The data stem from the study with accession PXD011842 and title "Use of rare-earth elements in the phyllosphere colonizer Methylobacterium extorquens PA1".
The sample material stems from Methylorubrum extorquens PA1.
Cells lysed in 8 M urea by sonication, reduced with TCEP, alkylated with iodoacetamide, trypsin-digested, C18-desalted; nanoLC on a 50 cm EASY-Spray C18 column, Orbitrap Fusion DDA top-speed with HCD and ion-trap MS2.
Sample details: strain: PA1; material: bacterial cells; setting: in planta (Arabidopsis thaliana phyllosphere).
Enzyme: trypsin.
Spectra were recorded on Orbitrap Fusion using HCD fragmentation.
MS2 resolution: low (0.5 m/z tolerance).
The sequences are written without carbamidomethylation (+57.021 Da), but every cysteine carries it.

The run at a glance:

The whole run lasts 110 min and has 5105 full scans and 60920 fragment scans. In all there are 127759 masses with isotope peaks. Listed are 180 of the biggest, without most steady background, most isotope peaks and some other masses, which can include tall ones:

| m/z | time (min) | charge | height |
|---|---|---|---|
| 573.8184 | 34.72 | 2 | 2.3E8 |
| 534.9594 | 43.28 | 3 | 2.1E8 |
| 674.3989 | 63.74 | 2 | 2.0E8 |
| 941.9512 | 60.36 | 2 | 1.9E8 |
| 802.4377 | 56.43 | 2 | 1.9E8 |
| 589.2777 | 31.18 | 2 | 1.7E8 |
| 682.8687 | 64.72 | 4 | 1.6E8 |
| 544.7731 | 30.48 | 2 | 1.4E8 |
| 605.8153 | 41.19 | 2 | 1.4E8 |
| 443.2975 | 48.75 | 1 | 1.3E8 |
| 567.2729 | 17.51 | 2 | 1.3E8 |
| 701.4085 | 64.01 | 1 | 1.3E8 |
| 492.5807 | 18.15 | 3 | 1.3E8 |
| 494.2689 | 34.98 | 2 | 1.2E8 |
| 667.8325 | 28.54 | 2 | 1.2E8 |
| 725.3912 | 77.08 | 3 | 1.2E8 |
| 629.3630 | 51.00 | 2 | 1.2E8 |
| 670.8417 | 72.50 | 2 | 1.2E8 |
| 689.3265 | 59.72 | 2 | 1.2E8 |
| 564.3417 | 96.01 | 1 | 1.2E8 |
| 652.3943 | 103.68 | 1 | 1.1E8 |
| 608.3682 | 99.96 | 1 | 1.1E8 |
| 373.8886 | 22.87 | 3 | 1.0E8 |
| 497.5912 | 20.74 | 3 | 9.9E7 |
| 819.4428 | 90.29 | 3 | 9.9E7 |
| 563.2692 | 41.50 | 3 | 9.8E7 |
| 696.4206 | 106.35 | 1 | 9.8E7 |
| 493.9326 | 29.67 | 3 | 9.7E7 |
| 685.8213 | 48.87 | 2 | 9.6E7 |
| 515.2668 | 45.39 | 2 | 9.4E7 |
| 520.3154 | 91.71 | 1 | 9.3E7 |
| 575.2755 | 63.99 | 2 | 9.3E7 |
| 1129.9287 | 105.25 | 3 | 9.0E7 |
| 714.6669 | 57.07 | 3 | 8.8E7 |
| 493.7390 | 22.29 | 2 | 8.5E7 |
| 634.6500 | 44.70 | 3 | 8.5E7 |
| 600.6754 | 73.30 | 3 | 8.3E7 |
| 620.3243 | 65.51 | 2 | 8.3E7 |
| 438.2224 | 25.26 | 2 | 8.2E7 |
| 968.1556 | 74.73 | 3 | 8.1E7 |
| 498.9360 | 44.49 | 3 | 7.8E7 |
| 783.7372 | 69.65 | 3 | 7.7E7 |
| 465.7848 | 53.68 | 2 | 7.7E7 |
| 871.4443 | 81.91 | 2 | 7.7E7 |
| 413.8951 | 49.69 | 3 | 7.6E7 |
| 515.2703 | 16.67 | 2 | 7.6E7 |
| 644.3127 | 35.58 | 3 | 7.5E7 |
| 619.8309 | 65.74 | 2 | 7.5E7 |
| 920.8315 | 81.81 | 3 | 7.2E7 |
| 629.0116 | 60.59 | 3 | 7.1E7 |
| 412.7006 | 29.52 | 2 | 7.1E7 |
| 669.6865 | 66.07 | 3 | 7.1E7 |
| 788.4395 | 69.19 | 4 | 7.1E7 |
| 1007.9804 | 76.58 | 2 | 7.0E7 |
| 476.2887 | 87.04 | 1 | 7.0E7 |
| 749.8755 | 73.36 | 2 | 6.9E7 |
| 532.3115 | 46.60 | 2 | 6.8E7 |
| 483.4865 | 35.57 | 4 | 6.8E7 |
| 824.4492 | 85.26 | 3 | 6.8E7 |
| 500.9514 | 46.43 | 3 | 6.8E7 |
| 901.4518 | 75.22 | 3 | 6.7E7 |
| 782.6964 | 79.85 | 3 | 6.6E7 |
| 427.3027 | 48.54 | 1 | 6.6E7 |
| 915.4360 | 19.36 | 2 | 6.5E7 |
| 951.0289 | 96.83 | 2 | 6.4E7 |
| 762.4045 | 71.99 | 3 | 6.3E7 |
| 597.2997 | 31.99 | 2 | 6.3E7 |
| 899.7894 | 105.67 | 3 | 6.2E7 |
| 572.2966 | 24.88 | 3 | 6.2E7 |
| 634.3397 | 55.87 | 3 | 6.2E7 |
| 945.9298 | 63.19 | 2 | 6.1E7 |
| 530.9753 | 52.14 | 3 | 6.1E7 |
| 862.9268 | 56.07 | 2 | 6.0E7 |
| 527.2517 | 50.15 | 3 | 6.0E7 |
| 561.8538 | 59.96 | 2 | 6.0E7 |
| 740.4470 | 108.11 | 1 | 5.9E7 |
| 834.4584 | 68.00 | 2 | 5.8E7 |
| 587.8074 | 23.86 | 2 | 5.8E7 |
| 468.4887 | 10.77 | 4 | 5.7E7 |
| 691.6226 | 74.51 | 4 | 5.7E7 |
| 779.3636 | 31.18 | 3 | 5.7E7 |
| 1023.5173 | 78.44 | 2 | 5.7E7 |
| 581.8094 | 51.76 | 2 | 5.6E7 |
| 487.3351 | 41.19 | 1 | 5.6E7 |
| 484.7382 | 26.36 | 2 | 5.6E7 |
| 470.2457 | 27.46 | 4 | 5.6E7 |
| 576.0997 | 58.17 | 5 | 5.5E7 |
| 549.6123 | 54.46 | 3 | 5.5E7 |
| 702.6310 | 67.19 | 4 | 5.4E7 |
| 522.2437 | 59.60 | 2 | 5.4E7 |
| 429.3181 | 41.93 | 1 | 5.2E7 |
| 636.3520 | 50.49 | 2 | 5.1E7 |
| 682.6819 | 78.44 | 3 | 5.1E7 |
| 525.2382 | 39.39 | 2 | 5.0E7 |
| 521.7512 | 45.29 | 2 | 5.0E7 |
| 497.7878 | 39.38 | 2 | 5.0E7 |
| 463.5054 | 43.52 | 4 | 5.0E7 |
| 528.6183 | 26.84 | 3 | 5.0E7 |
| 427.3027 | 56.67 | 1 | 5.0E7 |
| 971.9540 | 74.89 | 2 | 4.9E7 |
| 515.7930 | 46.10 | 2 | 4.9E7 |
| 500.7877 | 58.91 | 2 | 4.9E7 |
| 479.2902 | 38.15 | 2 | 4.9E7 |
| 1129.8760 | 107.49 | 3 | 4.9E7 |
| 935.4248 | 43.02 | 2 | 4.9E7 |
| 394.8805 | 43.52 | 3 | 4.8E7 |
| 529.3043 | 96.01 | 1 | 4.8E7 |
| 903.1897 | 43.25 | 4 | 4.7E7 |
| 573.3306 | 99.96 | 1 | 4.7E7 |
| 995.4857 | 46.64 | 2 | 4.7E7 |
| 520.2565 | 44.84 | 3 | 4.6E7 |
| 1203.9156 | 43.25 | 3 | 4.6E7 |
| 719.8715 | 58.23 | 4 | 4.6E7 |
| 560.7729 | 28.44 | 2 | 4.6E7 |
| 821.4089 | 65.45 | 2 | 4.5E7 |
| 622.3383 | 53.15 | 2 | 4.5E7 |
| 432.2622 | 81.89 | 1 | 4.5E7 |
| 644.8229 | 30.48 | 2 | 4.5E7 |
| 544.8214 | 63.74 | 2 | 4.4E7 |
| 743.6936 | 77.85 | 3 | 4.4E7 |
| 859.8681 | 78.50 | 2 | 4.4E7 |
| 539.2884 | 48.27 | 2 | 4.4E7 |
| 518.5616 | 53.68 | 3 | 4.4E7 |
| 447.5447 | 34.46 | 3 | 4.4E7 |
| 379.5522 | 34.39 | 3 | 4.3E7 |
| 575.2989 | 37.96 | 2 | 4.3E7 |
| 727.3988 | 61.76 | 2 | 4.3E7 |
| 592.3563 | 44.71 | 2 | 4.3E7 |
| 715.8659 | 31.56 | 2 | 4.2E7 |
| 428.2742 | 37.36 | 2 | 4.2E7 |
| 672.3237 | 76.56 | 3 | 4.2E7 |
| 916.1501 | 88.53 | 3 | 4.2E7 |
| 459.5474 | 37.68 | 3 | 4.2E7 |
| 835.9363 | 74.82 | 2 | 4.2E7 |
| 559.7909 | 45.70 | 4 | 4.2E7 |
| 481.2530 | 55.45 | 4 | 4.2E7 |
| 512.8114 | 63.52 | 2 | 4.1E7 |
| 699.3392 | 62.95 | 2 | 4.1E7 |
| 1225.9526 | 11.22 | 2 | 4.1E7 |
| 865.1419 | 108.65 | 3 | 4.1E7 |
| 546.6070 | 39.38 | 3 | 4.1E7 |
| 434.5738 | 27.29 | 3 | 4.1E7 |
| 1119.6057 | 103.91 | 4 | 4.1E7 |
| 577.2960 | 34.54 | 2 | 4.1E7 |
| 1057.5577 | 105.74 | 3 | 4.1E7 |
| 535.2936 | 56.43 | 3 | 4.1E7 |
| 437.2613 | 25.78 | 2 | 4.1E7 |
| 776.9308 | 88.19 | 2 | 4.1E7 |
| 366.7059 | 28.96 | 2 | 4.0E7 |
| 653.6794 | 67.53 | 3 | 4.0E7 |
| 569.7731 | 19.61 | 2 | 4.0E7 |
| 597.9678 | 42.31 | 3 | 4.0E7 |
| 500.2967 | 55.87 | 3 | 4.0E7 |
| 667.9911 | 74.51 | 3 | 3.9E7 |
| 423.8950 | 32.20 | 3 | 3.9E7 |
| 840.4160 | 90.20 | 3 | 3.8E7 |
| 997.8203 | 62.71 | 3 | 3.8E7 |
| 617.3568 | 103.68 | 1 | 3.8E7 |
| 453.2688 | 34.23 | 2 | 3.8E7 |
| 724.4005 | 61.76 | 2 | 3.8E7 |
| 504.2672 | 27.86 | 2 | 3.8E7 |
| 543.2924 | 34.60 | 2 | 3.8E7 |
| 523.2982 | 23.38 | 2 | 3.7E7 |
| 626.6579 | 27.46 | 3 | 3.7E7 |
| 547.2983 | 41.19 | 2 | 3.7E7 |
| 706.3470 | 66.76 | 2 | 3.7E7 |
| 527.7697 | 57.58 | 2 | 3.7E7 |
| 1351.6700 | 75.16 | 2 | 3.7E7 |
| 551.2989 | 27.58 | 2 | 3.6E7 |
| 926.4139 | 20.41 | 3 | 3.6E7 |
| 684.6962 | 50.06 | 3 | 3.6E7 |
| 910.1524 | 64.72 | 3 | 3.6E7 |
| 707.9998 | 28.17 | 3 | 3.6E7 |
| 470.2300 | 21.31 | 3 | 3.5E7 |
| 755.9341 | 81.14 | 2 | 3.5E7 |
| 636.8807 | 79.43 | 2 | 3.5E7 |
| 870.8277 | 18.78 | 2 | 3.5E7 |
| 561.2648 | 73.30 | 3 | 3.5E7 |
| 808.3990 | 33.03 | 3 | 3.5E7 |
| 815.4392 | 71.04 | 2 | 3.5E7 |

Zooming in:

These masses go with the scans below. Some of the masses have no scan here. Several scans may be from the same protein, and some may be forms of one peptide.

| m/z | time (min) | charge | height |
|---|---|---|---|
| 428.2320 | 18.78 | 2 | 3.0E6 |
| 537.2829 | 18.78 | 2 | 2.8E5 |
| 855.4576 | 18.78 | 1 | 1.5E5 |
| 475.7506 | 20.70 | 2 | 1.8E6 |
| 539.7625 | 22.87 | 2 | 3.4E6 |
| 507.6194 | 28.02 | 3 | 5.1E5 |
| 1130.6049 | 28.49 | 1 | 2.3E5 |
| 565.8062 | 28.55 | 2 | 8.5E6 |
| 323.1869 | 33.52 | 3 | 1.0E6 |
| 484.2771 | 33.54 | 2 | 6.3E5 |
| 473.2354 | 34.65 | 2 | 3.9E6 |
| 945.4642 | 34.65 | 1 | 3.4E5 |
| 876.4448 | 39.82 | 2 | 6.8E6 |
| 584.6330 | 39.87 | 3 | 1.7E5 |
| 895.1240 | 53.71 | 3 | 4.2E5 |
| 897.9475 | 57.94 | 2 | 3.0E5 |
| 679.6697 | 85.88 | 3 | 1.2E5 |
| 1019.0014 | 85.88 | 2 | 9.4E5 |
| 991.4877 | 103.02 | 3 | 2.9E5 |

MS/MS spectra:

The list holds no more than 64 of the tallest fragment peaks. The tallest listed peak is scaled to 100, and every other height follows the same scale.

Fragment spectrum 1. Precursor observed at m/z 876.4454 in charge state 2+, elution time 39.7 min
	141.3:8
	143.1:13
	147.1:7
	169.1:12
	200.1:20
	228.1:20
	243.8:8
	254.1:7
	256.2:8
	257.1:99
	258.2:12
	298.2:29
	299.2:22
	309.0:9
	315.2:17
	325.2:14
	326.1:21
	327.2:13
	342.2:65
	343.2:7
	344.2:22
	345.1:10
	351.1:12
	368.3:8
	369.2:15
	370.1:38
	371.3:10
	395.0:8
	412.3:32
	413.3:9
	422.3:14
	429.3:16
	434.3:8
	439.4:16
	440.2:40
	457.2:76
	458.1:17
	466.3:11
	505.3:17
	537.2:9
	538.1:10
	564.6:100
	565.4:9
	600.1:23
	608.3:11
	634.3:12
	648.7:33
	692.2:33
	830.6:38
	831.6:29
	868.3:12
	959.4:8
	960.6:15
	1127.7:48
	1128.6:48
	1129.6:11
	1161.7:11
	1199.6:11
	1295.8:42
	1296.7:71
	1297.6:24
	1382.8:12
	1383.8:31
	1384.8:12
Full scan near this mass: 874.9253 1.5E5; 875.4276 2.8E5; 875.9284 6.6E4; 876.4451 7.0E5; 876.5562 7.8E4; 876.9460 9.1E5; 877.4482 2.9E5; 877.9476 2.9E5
Rank 1: AANISPAPAEPVEAGTEK - 99%
Explained peaks:
143.1  b2
147.1  y1
257.1  b3
370.1  b4
371.3  b4 isotope
429.3  a5
434.3  y4
439.4  b5-H2O
440.2  b5-NH3
457.2  b5
458.1  b5 isotope
505.3  y5
537.2  b6-NH3
564.6  y11²⁺
600.1  y12²⁺
608.3  b7-NH3
634.3  y6
648.7  y13²⁺
692.2  y14²⁺
830.6  y8
959.4  y9
1127.7  y11
1295.8  y13
1382.8  y14

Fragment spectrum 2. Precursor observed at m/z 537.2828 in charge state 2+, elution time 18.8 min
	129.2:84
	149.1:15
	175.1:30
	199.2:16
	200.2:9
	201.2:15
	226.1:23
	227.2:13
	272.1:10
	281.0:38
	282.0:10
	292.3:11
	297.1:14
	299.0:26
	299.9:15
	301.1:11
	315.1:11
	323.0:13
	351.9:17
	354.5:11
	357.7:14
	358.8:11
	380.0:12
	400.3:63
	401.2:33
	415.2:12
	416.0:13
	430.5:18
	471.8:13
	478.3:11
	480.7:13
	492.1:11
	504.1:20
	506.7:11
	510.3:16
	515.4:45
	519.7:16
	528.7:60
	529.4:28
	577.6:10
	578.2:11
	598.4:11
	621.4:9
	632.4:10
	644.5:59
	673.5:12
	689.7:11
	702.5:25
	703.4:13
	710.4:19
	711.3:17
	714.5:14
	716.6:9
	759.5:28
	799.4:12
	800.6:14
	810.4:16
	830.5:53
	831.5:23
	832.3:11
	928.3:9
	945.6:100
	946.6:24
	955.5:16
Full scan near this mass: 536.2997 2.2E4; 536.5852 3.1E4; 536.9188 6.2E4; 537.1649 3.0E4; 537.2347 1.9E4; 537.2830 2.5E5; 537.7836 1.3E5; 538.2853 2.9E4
Rank 1: KDADENLIR - 99%
Explained peaks:
175.1  y1
226.1  b2-H2O
315.1  b3
416.0  y7²⁺
515.4  y4
528.7  prec-H2O²⁺
644.5  y5
673.5  b6
759.5  y6
830.5  y7
831.5  y7 isotope
945.6  y8
946.6  y8 isotope

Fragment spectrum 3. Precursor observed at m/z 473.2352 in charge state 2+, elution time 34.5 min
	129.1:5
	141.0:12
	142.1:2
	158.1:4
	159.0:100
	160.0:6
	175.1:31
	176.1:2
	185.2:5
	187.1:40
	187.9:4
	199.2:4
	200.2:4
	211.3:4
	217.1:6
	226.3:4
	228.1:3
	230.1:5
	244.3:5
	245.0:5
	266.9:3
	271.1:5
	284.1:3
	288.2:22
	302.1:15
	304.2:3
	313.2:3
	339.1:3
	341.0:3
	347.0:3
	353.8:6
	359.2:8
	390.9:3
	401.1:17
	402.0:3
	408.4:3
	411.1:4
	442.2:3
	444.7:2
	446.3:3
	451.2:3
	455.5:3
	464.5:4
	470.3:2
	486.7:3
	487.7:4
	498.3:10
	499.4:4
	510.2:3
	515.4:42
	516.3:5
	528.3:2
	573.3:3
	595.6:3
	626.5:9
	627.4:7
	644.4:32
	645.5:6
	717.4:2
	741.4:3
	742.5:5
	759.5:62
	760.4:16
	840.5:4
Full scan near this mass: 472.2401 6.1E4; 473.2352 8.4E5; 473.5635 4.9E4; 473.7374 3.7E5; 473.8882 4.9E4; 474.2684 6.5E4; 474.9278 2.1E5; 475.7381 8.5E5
Compared with scan 2, the neutral mass is about 128.10 Da lighter. The peaks in common include scan 2's y1, y4, y5 and y6. Moved by the same mass: scan 2's b3 to 187.1 (b2 here).
Rank 1: DADENLIR - 99%
Explained peaks:
158.1  y1-NH3
159.0  a2
175.1  y1
187.1  b2
271.1  y2-NH3
284.1  b3-H2O
288.2  y2
302.1  b3
401.1  y3
402.0  y3 isotope
498.3  y4-NH3
499.4  y4-NH3 isotope
515.4  y4
516.3  y4 isotope
626.5  y5-H2O
644.4  y5
645.5  y5 isotope
741.4  y6-H2O
759.5  y6
760.4  y6 isotope

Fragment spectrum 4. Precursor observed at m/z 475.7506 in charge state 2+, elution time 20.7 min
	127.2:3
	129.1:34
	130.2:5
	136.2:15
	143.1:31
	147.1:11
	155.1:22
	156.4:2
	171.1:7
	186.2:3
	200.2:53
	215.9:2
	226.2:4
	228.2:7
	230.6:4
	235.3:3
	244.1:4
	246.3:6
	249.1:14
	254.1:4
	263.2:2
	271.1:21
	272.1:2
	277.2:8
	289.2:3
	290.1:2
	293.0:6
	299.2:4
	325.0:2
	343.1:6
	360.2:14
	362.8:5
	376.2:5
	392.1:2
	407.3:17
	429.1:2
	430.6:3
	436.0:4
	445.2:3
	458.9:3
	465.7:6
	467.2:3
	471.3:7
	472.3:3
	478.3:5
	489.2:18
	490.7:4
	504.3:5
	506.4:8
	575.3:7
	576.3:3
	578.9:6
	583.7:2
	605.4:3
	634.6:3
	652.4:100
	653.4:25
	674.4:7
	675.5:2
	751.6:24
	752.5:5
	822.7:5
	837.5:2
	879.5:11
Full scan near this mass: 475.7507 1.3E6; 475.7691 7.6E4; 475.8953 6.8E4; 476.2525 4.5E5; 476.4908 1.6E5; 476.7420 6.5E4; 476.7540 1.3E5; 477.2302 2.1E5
Rank 1: AGAVYENVK - 99%
Explained peaks:
129.1  b2
136.2  immonium Y
147.1  y1
200.2  b3
228.2  y2-H2O
246.3  y2
299.2  b4
360.2  y3
471.3  y4-H2O
489.2  y4
652.4  y5
653.4  y5 isotope
751.6  y6
752.5  y6 isotope
879.5  y8

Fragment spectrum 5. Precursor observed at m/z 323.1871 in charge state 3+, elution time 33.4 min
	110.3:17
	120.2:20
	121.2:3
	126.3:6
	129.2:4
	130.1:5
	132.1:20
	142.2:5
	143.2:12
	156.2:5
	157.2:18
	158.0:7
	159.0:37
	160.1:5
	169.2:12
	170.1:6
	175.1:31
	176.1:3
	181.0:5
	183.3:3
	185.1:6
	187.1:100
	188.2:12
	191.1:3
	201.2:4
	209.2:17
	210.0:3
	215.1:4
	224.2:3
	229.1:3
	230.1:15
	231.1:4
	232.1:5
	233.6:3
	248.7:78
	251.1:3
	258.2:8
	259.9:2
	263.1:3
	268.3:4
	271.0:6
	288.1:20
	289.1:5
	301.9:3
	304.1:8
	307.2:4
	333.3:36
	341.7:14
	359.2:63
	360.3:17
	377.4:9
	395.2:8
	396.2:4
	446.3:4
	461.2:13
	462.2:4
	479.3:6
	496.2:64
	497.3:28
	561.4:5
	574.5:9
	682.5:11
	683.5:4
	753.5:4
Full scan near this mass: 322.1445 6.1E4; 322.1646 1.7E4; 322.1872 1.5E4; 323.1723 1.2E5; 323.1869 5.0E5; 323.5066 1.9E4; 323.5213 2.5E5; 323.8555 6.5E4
Rank 1: TLAWHAIR - 99%
Explained peaks:
157.2  y1-H2O
159.0  immonium W
175.1  y1
187.1  a2
215.1  b2
248.7  y4²⁺
258.2  a3
288.1  y2
341.7  y5²⁺
359.2  y3
360.3  y3 isotope
377.4  y6²⁺
496.2  y4
497.3  y4 isotope
682.5  y5
683.5  y5 isotope
753.5  y6

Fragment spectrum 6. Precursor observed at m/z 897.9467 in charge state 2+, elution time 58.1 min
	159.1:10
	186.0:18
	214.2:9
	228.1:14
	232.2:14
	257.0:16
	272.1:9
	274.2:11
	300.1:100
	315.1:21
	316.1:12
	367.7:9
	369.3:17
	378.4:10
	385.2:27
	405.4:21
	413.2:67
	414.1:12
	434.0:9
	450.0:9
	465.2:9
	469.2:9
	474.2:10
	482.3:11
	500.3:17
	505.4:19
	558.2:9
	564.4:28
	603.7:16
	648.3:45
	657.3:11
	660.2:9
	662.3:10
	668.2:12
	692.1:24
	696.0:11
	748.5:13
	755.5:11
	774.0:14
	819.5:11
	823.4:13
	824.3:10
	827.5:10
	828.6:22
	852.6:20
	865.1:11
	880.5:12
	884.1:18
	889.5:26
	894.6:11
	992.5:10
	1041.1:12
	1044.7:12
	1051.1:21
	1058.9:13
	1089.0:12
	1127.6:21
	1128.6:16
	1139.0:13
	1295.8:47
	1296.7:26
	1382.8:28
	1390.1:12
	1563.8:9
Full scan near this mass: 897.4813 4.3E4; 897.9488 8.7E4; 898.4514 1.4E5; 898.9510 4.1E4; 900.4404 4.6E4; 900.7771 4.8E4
Rank 1: [+43.0058]-AANISPAPAEPVEAGTEK - 40%
Explained peaks:
186.0  b2
272.1  a3
300.1  b3
385.2  a4
413.2  b4
414.1  b4 isotope
434.0  y4
482.3  b5-H2O
500.3  b5
505.4  y5
564.4  y11²⁺
648.3  y13²⁺
668.2  b7
692.1  y14²⁺
748.5  b8-NH3 or y15²⁺
819.5  b9-NH3
1044.7  b11-H2O
1127.6  y11
1128.6  y11 isotope
1295.8  y13
1296.7  y13 isotope
1382.8  y14

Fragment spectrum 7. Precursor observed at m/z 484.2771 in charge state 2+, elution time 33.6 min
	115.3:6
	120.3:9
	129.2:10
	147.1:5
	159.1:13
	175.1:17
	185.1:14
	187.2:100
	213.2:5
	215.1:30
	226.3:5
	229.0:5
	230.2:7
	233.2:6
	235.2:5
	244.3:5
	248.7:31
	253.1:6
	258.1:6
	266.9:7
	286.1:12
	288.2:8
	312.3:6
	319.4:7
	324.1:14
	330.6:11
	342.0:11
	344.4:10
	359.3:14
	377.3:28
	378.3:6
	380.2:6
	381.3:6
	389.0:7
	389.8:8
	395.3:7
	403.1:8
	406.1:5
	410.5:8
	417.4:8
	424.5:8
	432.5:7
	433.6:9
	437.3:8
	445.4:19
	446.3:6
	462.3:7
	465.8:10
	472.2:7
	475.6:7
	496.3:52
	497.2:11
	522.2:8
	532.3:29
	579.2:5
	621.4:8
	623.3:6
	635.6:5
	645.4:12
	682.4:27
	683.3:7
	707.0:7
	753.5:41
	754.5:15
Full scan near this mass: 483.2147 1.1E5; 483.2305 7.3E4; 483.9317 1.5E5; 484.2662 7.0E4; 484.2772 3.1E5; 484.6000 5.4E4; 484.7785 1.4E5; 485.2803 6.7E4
Same neutral mass as scan 5, at another charge and at about the same time. The peaks in common include that scan's y2, y3, y4, y4²⁺, y5, y5²⁺, y6 and y6²⁺.
Rank 1: TLAWHAIR - 99%
Explained peaks:
159.1  immonium W
175.1  y1
187.2  a2
215.1  b2
248.7  y4²⁺
286.1  b3
288.2  y2
342.0  y5²⁺
359.3  y3
377.3  y6²⁺
472.2  b4
496.3  y4
497.2  y4 isotope
682.4  y5
683.3  y5 isotope
753.5  y6
754.5  y6 isotope

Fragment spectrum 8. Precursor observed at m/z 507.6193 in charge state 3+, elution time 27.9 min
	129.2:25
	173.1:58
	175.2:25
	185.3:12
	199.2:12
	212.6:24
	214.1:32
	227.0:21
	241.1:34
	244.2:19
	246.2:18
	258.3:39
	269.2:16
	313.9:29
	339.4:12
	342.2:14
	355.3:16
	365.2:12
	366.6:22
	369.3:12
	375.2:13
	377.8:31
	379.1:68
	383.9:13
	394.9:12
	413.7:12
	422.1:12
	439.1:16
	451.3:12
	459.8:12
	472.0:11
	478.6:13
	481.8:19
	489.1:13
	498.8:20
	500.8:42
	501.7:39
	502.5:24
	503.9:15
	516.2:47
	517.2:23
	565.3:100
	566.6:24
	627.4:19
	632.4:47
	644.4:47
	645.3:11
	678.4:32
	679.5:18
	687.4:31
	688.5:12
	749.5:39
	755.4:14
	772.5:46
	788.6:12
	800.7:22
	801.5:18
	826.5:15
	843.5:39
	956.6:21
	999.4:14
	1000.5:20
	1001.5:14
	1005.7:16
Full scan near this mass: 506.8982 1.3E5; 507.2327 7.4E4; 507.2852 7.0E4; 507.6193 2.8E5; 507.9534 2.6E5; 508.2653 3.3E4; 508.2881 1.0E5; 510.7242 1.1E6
Rank 1: TRPPILAQQHGFR - 99%
Explained peaks:
175.2  y1
258.3  y6³⁺ or b2
355.3  b3
375.2  b7²⁺
379.1  y3
422.1  y11³⁺ or y7²⁺
516.2  y4
565.3  b5
627.4  y5-NH3
632.4  y11²⁺
644.4  y5
645.3  y5 isotope
678.4  b6
679.5  b6 isotope
749.5  b7
772.5  y6
843.5  y7
956.6  y8
1005.7  b9

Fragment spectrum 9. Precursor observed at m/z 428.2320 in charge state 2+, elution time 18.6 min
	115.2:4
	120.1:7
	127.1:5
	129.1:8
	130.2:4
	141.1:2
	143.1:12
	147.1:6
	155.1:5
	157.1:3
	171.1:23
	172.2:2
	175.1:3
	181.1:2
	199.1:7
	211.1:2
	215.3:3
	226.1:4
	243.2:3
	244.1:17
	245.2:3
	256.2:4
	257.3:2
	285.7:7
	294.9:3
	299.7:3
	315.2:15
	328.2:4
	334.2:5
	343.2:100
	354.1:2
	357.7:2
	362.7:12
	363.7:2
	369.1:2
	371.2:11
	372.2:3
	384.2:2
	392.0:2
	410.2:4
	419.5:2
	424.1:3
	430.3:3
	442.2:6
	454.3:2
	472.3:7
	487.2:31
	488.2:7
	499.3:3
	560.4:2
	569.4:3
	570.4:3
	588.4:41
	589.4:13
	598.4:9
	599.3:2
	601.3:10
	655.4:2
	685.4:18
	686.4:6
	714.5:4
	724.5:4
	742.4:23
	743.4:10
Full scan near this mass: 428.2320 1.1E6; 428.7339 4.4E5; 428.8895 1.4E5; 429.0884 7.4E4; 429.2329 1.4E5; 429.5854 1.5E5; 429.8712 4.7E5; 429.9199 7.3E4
Rank 1: LGPTGDAPK - 99%
Explained peaks:
129.1  y1-H2O
143.1  a2
147.1  y1
171.1  b2
244.1  y2
315.2  y3
343.2  y7²⁺
362.7  y8-H2O²⁺
430.3  y4
487.2  y5
488.2  y5 isotope
588.4  y6
589.4  y6 isotope
685.4  y7
686.4  y7 isotope
742.4  y8
743.4  y8 isotope

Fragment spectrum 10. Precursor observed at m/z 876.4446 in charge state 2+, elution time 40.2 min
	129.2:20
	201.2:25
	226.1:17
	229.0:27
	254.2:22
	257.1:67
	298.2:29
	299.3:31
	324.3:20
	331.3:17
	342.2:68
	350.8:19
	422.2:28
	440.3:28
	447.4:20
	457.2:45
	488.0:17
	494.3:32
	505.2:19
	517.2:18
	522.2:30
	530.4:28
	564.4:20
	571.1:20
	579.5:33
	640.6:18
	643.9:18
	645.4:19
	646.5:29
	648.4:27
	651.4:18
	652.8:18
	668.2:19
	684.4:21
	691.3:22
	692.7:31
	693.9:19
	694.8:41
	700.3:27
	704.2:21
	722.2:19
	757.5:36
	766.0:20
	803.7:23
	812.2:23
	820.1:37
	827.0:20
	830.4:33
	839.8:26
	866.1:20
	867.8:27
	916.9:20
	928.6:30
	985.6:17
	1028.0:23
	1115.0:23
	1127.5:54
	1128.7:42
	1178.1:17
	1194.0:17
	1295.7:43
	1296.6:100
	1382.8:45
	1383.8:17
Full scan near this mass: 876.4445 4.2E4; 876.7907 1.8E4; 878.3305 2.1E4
The same precursor as scan 1 and at about the same time. Shared peaks include scan 1's b5, y5, y8, y11, y11²⁺, y13, y13²⁺ and y14.
Rank 1: AANISPAPAEPVEAGTEK - 90%
Explained peaks:
129.2  y1-H2O
229.0  a3
257.1  b3
342.2  a4
440.3  b5-NH3
457.2  b5
505.2  y5
564.4  y11²⁺
648.4  y13²⁺
722.2  b8
830.4  y8
1127.5  y11
1128.7  y11 isotope
1295.7  y13
1382.8  y14
1383.8  y14 isotope

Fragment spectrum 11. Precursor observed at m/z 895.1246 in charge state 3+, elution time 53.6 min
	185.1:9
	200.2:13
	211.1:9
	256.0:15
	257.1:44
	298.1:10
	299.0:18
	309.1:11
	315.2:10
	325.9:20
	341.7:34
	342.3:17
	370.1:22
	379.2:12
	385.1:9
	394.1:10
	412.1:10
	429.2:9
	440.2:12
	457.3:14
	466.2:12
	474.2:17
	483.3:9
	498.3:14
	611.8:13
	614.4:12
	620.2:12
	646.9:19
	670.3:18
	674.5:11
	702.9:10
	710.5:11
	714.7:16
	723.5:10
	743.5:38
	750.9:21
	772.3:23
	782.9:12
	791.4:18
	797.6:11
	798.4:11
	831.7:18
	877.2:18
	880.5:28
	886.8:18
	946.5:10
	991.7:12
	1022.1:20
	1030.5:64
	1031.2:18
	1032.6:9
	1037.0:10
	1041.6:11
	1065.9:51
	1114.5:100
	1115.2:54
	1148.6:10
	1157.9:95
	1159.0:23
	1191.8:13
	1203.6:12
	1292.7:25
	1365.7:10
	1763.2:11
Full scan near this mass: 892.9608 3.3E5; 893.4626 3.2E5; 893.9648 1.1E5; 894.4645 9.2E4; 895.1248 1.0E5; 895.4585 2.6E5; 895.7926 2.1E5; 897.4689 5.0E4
Relative to scan 1, the neutral mass is about 931.48 Da heavier. Shared peaks include scan 1's b3, b4 and b5. Moved by the same mass, divided by the ion's charge: scan 1's y4 to 1365.7 (y13 here), y11²⁺ to 1030.5 (y20²⁺ here), y12²⁺ to 1065.9 (y21²⁺ here), y13²⁺ to 1114.5 (y22²⁺ here), y14²⁺ to 1157.9 (y23²⁺ here).
Rank 1: AANISPAPAEPVEAGTEKAGAVYENVK - 90%
Explained peaks:
257.1  b3
370.1  b4
429.2  a5
440.2  b5-NH3 or y8²⁺
457.3  b5
674.5  y13-H2O²⁺
743.5  y22³⁺
772.3  y23³⁺
946.5  y18²⁺
1030.5  y20²⁺
1065.9  y21²⁺
1114.5  y22²⁺
1148.6  y23-H2O²⁺
1157.9  y23²⁺
1365.7  y13

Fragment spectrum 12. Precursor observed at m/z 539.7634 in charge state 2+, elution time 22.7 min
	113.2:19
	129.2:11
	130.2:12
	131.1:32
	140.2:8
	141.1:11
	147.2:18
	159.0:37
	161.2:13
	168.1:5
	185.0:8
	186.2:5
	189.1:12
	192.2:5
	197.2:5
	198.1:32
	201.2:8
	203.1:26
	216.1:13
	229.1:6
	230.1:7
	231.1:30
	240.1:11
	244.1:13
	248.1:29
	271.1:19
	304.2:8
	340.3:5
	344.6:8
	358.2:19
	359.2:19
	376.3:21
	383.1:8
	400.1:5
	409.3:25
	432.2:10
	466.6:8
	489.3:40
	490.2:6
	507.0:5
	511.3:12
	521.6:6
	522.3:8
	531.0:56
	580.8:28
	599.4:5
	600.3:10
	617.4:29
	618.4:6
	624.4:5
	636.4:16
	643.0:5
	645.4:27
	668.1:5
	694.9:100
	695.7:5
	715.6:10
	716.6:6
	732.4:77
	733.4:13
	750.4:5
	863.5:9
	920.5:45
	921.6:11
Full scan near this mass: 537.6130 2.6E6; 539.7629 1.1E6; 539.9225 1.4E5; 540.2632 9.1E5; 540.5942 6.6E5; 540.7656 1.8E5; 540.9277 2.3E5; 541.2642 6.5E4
Rank 1: GTGMDQIQTK - 99%
Explained peaks:
129.2  y1-H2O
130.2  y1-NH3
131.1  a2
141.1  b2-H2O
147.2  y1
159.0  b2
198.1  b3-H2O
216.1  b3
230.1  y2-H2O
248.1  y2
358.2  y3-H2O
359.2  y3-NH3
376.3  y3
432.2  y7²⁺
489.3  y4
490.2  y4 isotope
511.3  y9²⁺
531.0  prec-H2O²⁺
599.4  y5-H2O
600.3  y5-NH3
617.4  y5
618.4  y5 isotope
732.4  y6
733.4  y6 isotope
863.5  y7
920.5  y8
921.6  y8 isotope

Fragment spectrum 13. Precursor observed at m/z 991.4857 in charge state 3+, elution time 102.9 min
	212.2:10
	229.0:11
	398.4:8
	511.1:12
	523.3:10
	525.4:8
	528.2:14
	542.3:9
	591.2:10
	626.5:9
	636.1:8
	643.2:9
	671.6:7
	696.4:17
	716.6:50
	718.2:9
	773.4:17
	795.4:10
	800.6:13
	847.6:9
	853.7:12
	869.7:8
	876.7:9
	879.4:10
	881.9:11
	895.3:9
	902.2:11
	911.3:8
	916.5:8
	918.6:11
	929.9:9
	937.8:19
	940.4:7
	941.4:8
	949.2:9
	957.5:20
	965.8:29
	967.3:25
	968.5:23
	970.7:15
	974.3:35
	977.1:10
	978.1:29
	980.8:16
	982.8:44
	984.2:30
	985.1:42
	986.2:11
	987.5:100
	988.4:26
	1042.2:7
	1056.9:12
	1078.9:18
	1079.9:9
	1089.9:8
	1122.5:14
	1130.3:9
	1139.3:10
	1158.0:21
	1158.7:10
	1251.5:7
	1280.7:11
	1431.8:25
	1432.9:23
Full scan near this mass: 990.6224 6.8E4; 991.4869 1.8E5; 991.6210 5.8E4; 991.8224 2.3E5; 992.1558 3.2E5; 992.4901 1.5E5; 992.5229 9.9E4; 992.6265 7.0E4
Rank 1: NNGQNMASPSVGLASLPYDTLSEFFGKK - 90%
Explained peaks:
229.0  b2
528.2  b5
626.5  y5
671.6  b14²⁺
716.6  y12²⁺
1078.9  y20²⁺
1122.5  y21²⁺
1158.0  y22²⁺
1431.8  y12
1432.9  y12 isotope

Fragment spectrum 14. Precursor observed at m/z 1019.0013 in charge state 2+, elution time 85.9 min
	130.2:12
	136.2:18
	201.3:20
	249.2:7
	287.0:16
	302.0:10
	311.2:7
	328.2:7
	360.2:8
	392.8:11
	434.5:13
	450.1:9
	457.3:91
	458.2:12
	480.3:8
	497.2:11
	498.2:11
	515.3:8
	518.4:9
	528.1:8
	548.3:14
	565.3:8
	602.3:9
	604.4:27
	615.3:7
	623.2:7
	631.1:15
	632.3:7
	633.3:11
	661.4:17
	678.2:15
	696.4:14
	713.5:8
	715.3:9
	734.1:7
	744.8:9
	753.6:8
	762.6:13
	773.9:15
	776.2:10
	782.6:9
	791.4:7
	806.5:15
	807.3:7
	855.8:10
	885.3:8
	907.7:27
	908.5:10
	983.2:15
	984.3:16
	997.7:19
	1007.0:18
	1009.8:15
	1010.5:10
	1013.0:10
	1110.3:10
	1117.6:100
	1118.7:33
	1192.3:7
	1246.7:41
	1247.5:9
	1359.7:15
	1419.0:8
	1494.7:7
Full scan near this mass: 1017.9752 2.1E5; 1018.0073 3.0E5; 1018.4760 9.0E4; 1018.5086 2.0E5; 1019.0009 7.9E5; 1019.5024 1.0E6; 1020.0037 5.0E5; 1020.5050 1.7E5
Rank 1: DLNGDYIEPLTTTFPANR - 99%
Explained peaks:
136.2  immonium Y
201.3  a2
360.2  y3
457.3  y4
458.2  y4 isotope
497.2  b5-H2O
498.2  b5-NH3
515.3  b5
604.4  y5
661.4  b6-NH3
678.2  b6
791.4  b7
806.5  y7
907.7  y8
1117.6  y10
1118.7  y10 isotope
1246.7  y11
1247.5  y11 isotope
1359.7  y12

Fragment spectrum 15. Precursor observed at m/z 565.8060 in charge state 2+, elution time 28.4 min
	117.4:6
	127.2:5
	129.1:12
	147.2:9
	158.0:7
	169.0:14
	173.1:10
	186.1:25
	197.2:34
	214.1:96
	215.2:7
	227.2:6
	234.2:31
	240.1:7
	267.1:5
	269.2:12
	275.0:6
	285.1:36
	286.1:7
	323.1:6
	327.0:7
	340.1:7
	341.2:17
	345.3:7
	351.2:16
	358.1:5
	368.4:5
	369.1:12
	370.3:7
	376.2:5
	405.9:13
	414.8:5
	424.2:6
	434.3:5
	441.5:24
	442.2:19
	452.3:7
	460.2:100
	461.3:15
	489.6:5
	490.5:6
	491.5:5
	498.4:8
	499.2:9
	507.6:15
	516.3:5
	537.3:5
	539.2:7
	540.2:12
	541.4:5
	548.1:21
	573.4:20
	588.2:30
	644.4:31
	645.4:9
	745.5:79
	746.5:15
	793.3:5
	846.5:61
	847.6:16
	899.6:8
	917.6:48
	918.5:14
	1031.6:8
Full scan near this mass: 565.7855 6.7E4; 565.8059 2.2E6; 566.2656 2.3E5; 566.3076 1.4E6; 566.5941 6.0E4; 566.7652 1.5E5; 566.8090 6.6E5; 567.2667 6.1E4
Rank 1: VNATTALPESK - 99%
Explained peaks:
129.1  y1-H2O
147.2  y1
186.1  a2
197.2  b2-NH3
214.1  b2
234.2  y2
267.1  b3-H2O
285.1  b3
345.3  y3-H2O
369.1  b4-NH3
414.8  y8-H2O²⁺
442.2  y4-H2O
460.2  y4
461.3  y4 isotope
516.3  y10²⁺
540.2  b6-H2O
573.4  y5
644.4  y6
645.4  y6 isotope
745.5  y7
746.5  y7 isotope
846.5  y8
847.6  y8 isotope
899.6  y9-H2O
917.6  y9
918.5  y9 isotope
1031.6  y10

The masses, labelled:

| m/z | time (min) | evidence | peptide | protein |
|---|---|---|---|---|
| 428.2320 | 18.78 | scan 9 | LGPTGDAPK | pufC |
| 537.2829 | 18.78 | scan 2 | KDADENLIR | pufC |
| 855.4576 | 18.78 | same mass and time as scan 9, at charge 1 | LGPTGDAPK | pufC |
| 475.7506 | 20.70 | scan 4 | AGAVYENVK | pufC |
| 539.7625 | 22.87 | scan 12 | GTGMDQIQTK | pufC |
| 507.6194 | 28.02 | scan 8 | TRPPILAQQHGFR | pufC |
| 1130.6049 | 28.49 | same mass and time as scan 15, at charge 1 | VNATTALPESK | pufC |
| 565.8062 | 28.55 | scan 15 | VNATTALPESK | pufC |
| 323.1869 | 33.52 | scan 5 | TLAWHAIR | pufC |
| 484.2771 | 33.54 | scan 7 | TLAWHAIR | pufC |
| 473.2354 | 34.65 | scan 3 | DADENLIR | pufC |
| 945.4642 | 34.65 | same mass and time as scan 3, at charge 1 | DADENLIR | pufC |
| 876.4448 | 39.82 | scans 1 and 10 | AANISPAPAEPVEAGTEK | pufC |
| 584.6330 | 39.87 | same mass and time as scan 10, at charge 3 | AANISPAPAEPVEAGTEK | pufC |
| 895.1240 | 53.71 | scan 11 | AANISPAPAEPVEAGTEKAGAVYENVK | pufC |
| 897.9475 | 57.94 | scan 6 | [+43.0058]-AANISPAPAEPVEAGTEK (only a guess) | pufC, if the peptide is right |
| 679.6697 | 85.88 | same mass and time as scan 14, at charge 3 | DLNGDYIEPLTTTFPANR | pufC |
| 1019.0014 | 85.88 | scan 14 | DLNGDYIEPLTTTFPANR | pufC |
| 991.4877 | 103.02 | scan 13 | NNGQNMASPSVGLASLPYDTLSEFFGKK | pufC |

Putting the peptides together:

- Scans 1, 2, 3, 4, 5, 7, 8, 9, 10, 11, 12, 13, 14 and 15: 12 peptides of Photosynthetic reaction center cytochrome c subunit (pufC, A0A2N9AQP8, Methylorubrum extorquens). These scans cover residues 27-49, 57-83, 186-232, 277-284 and 288-314 of its 369 residues. Scan 6 may belong here too.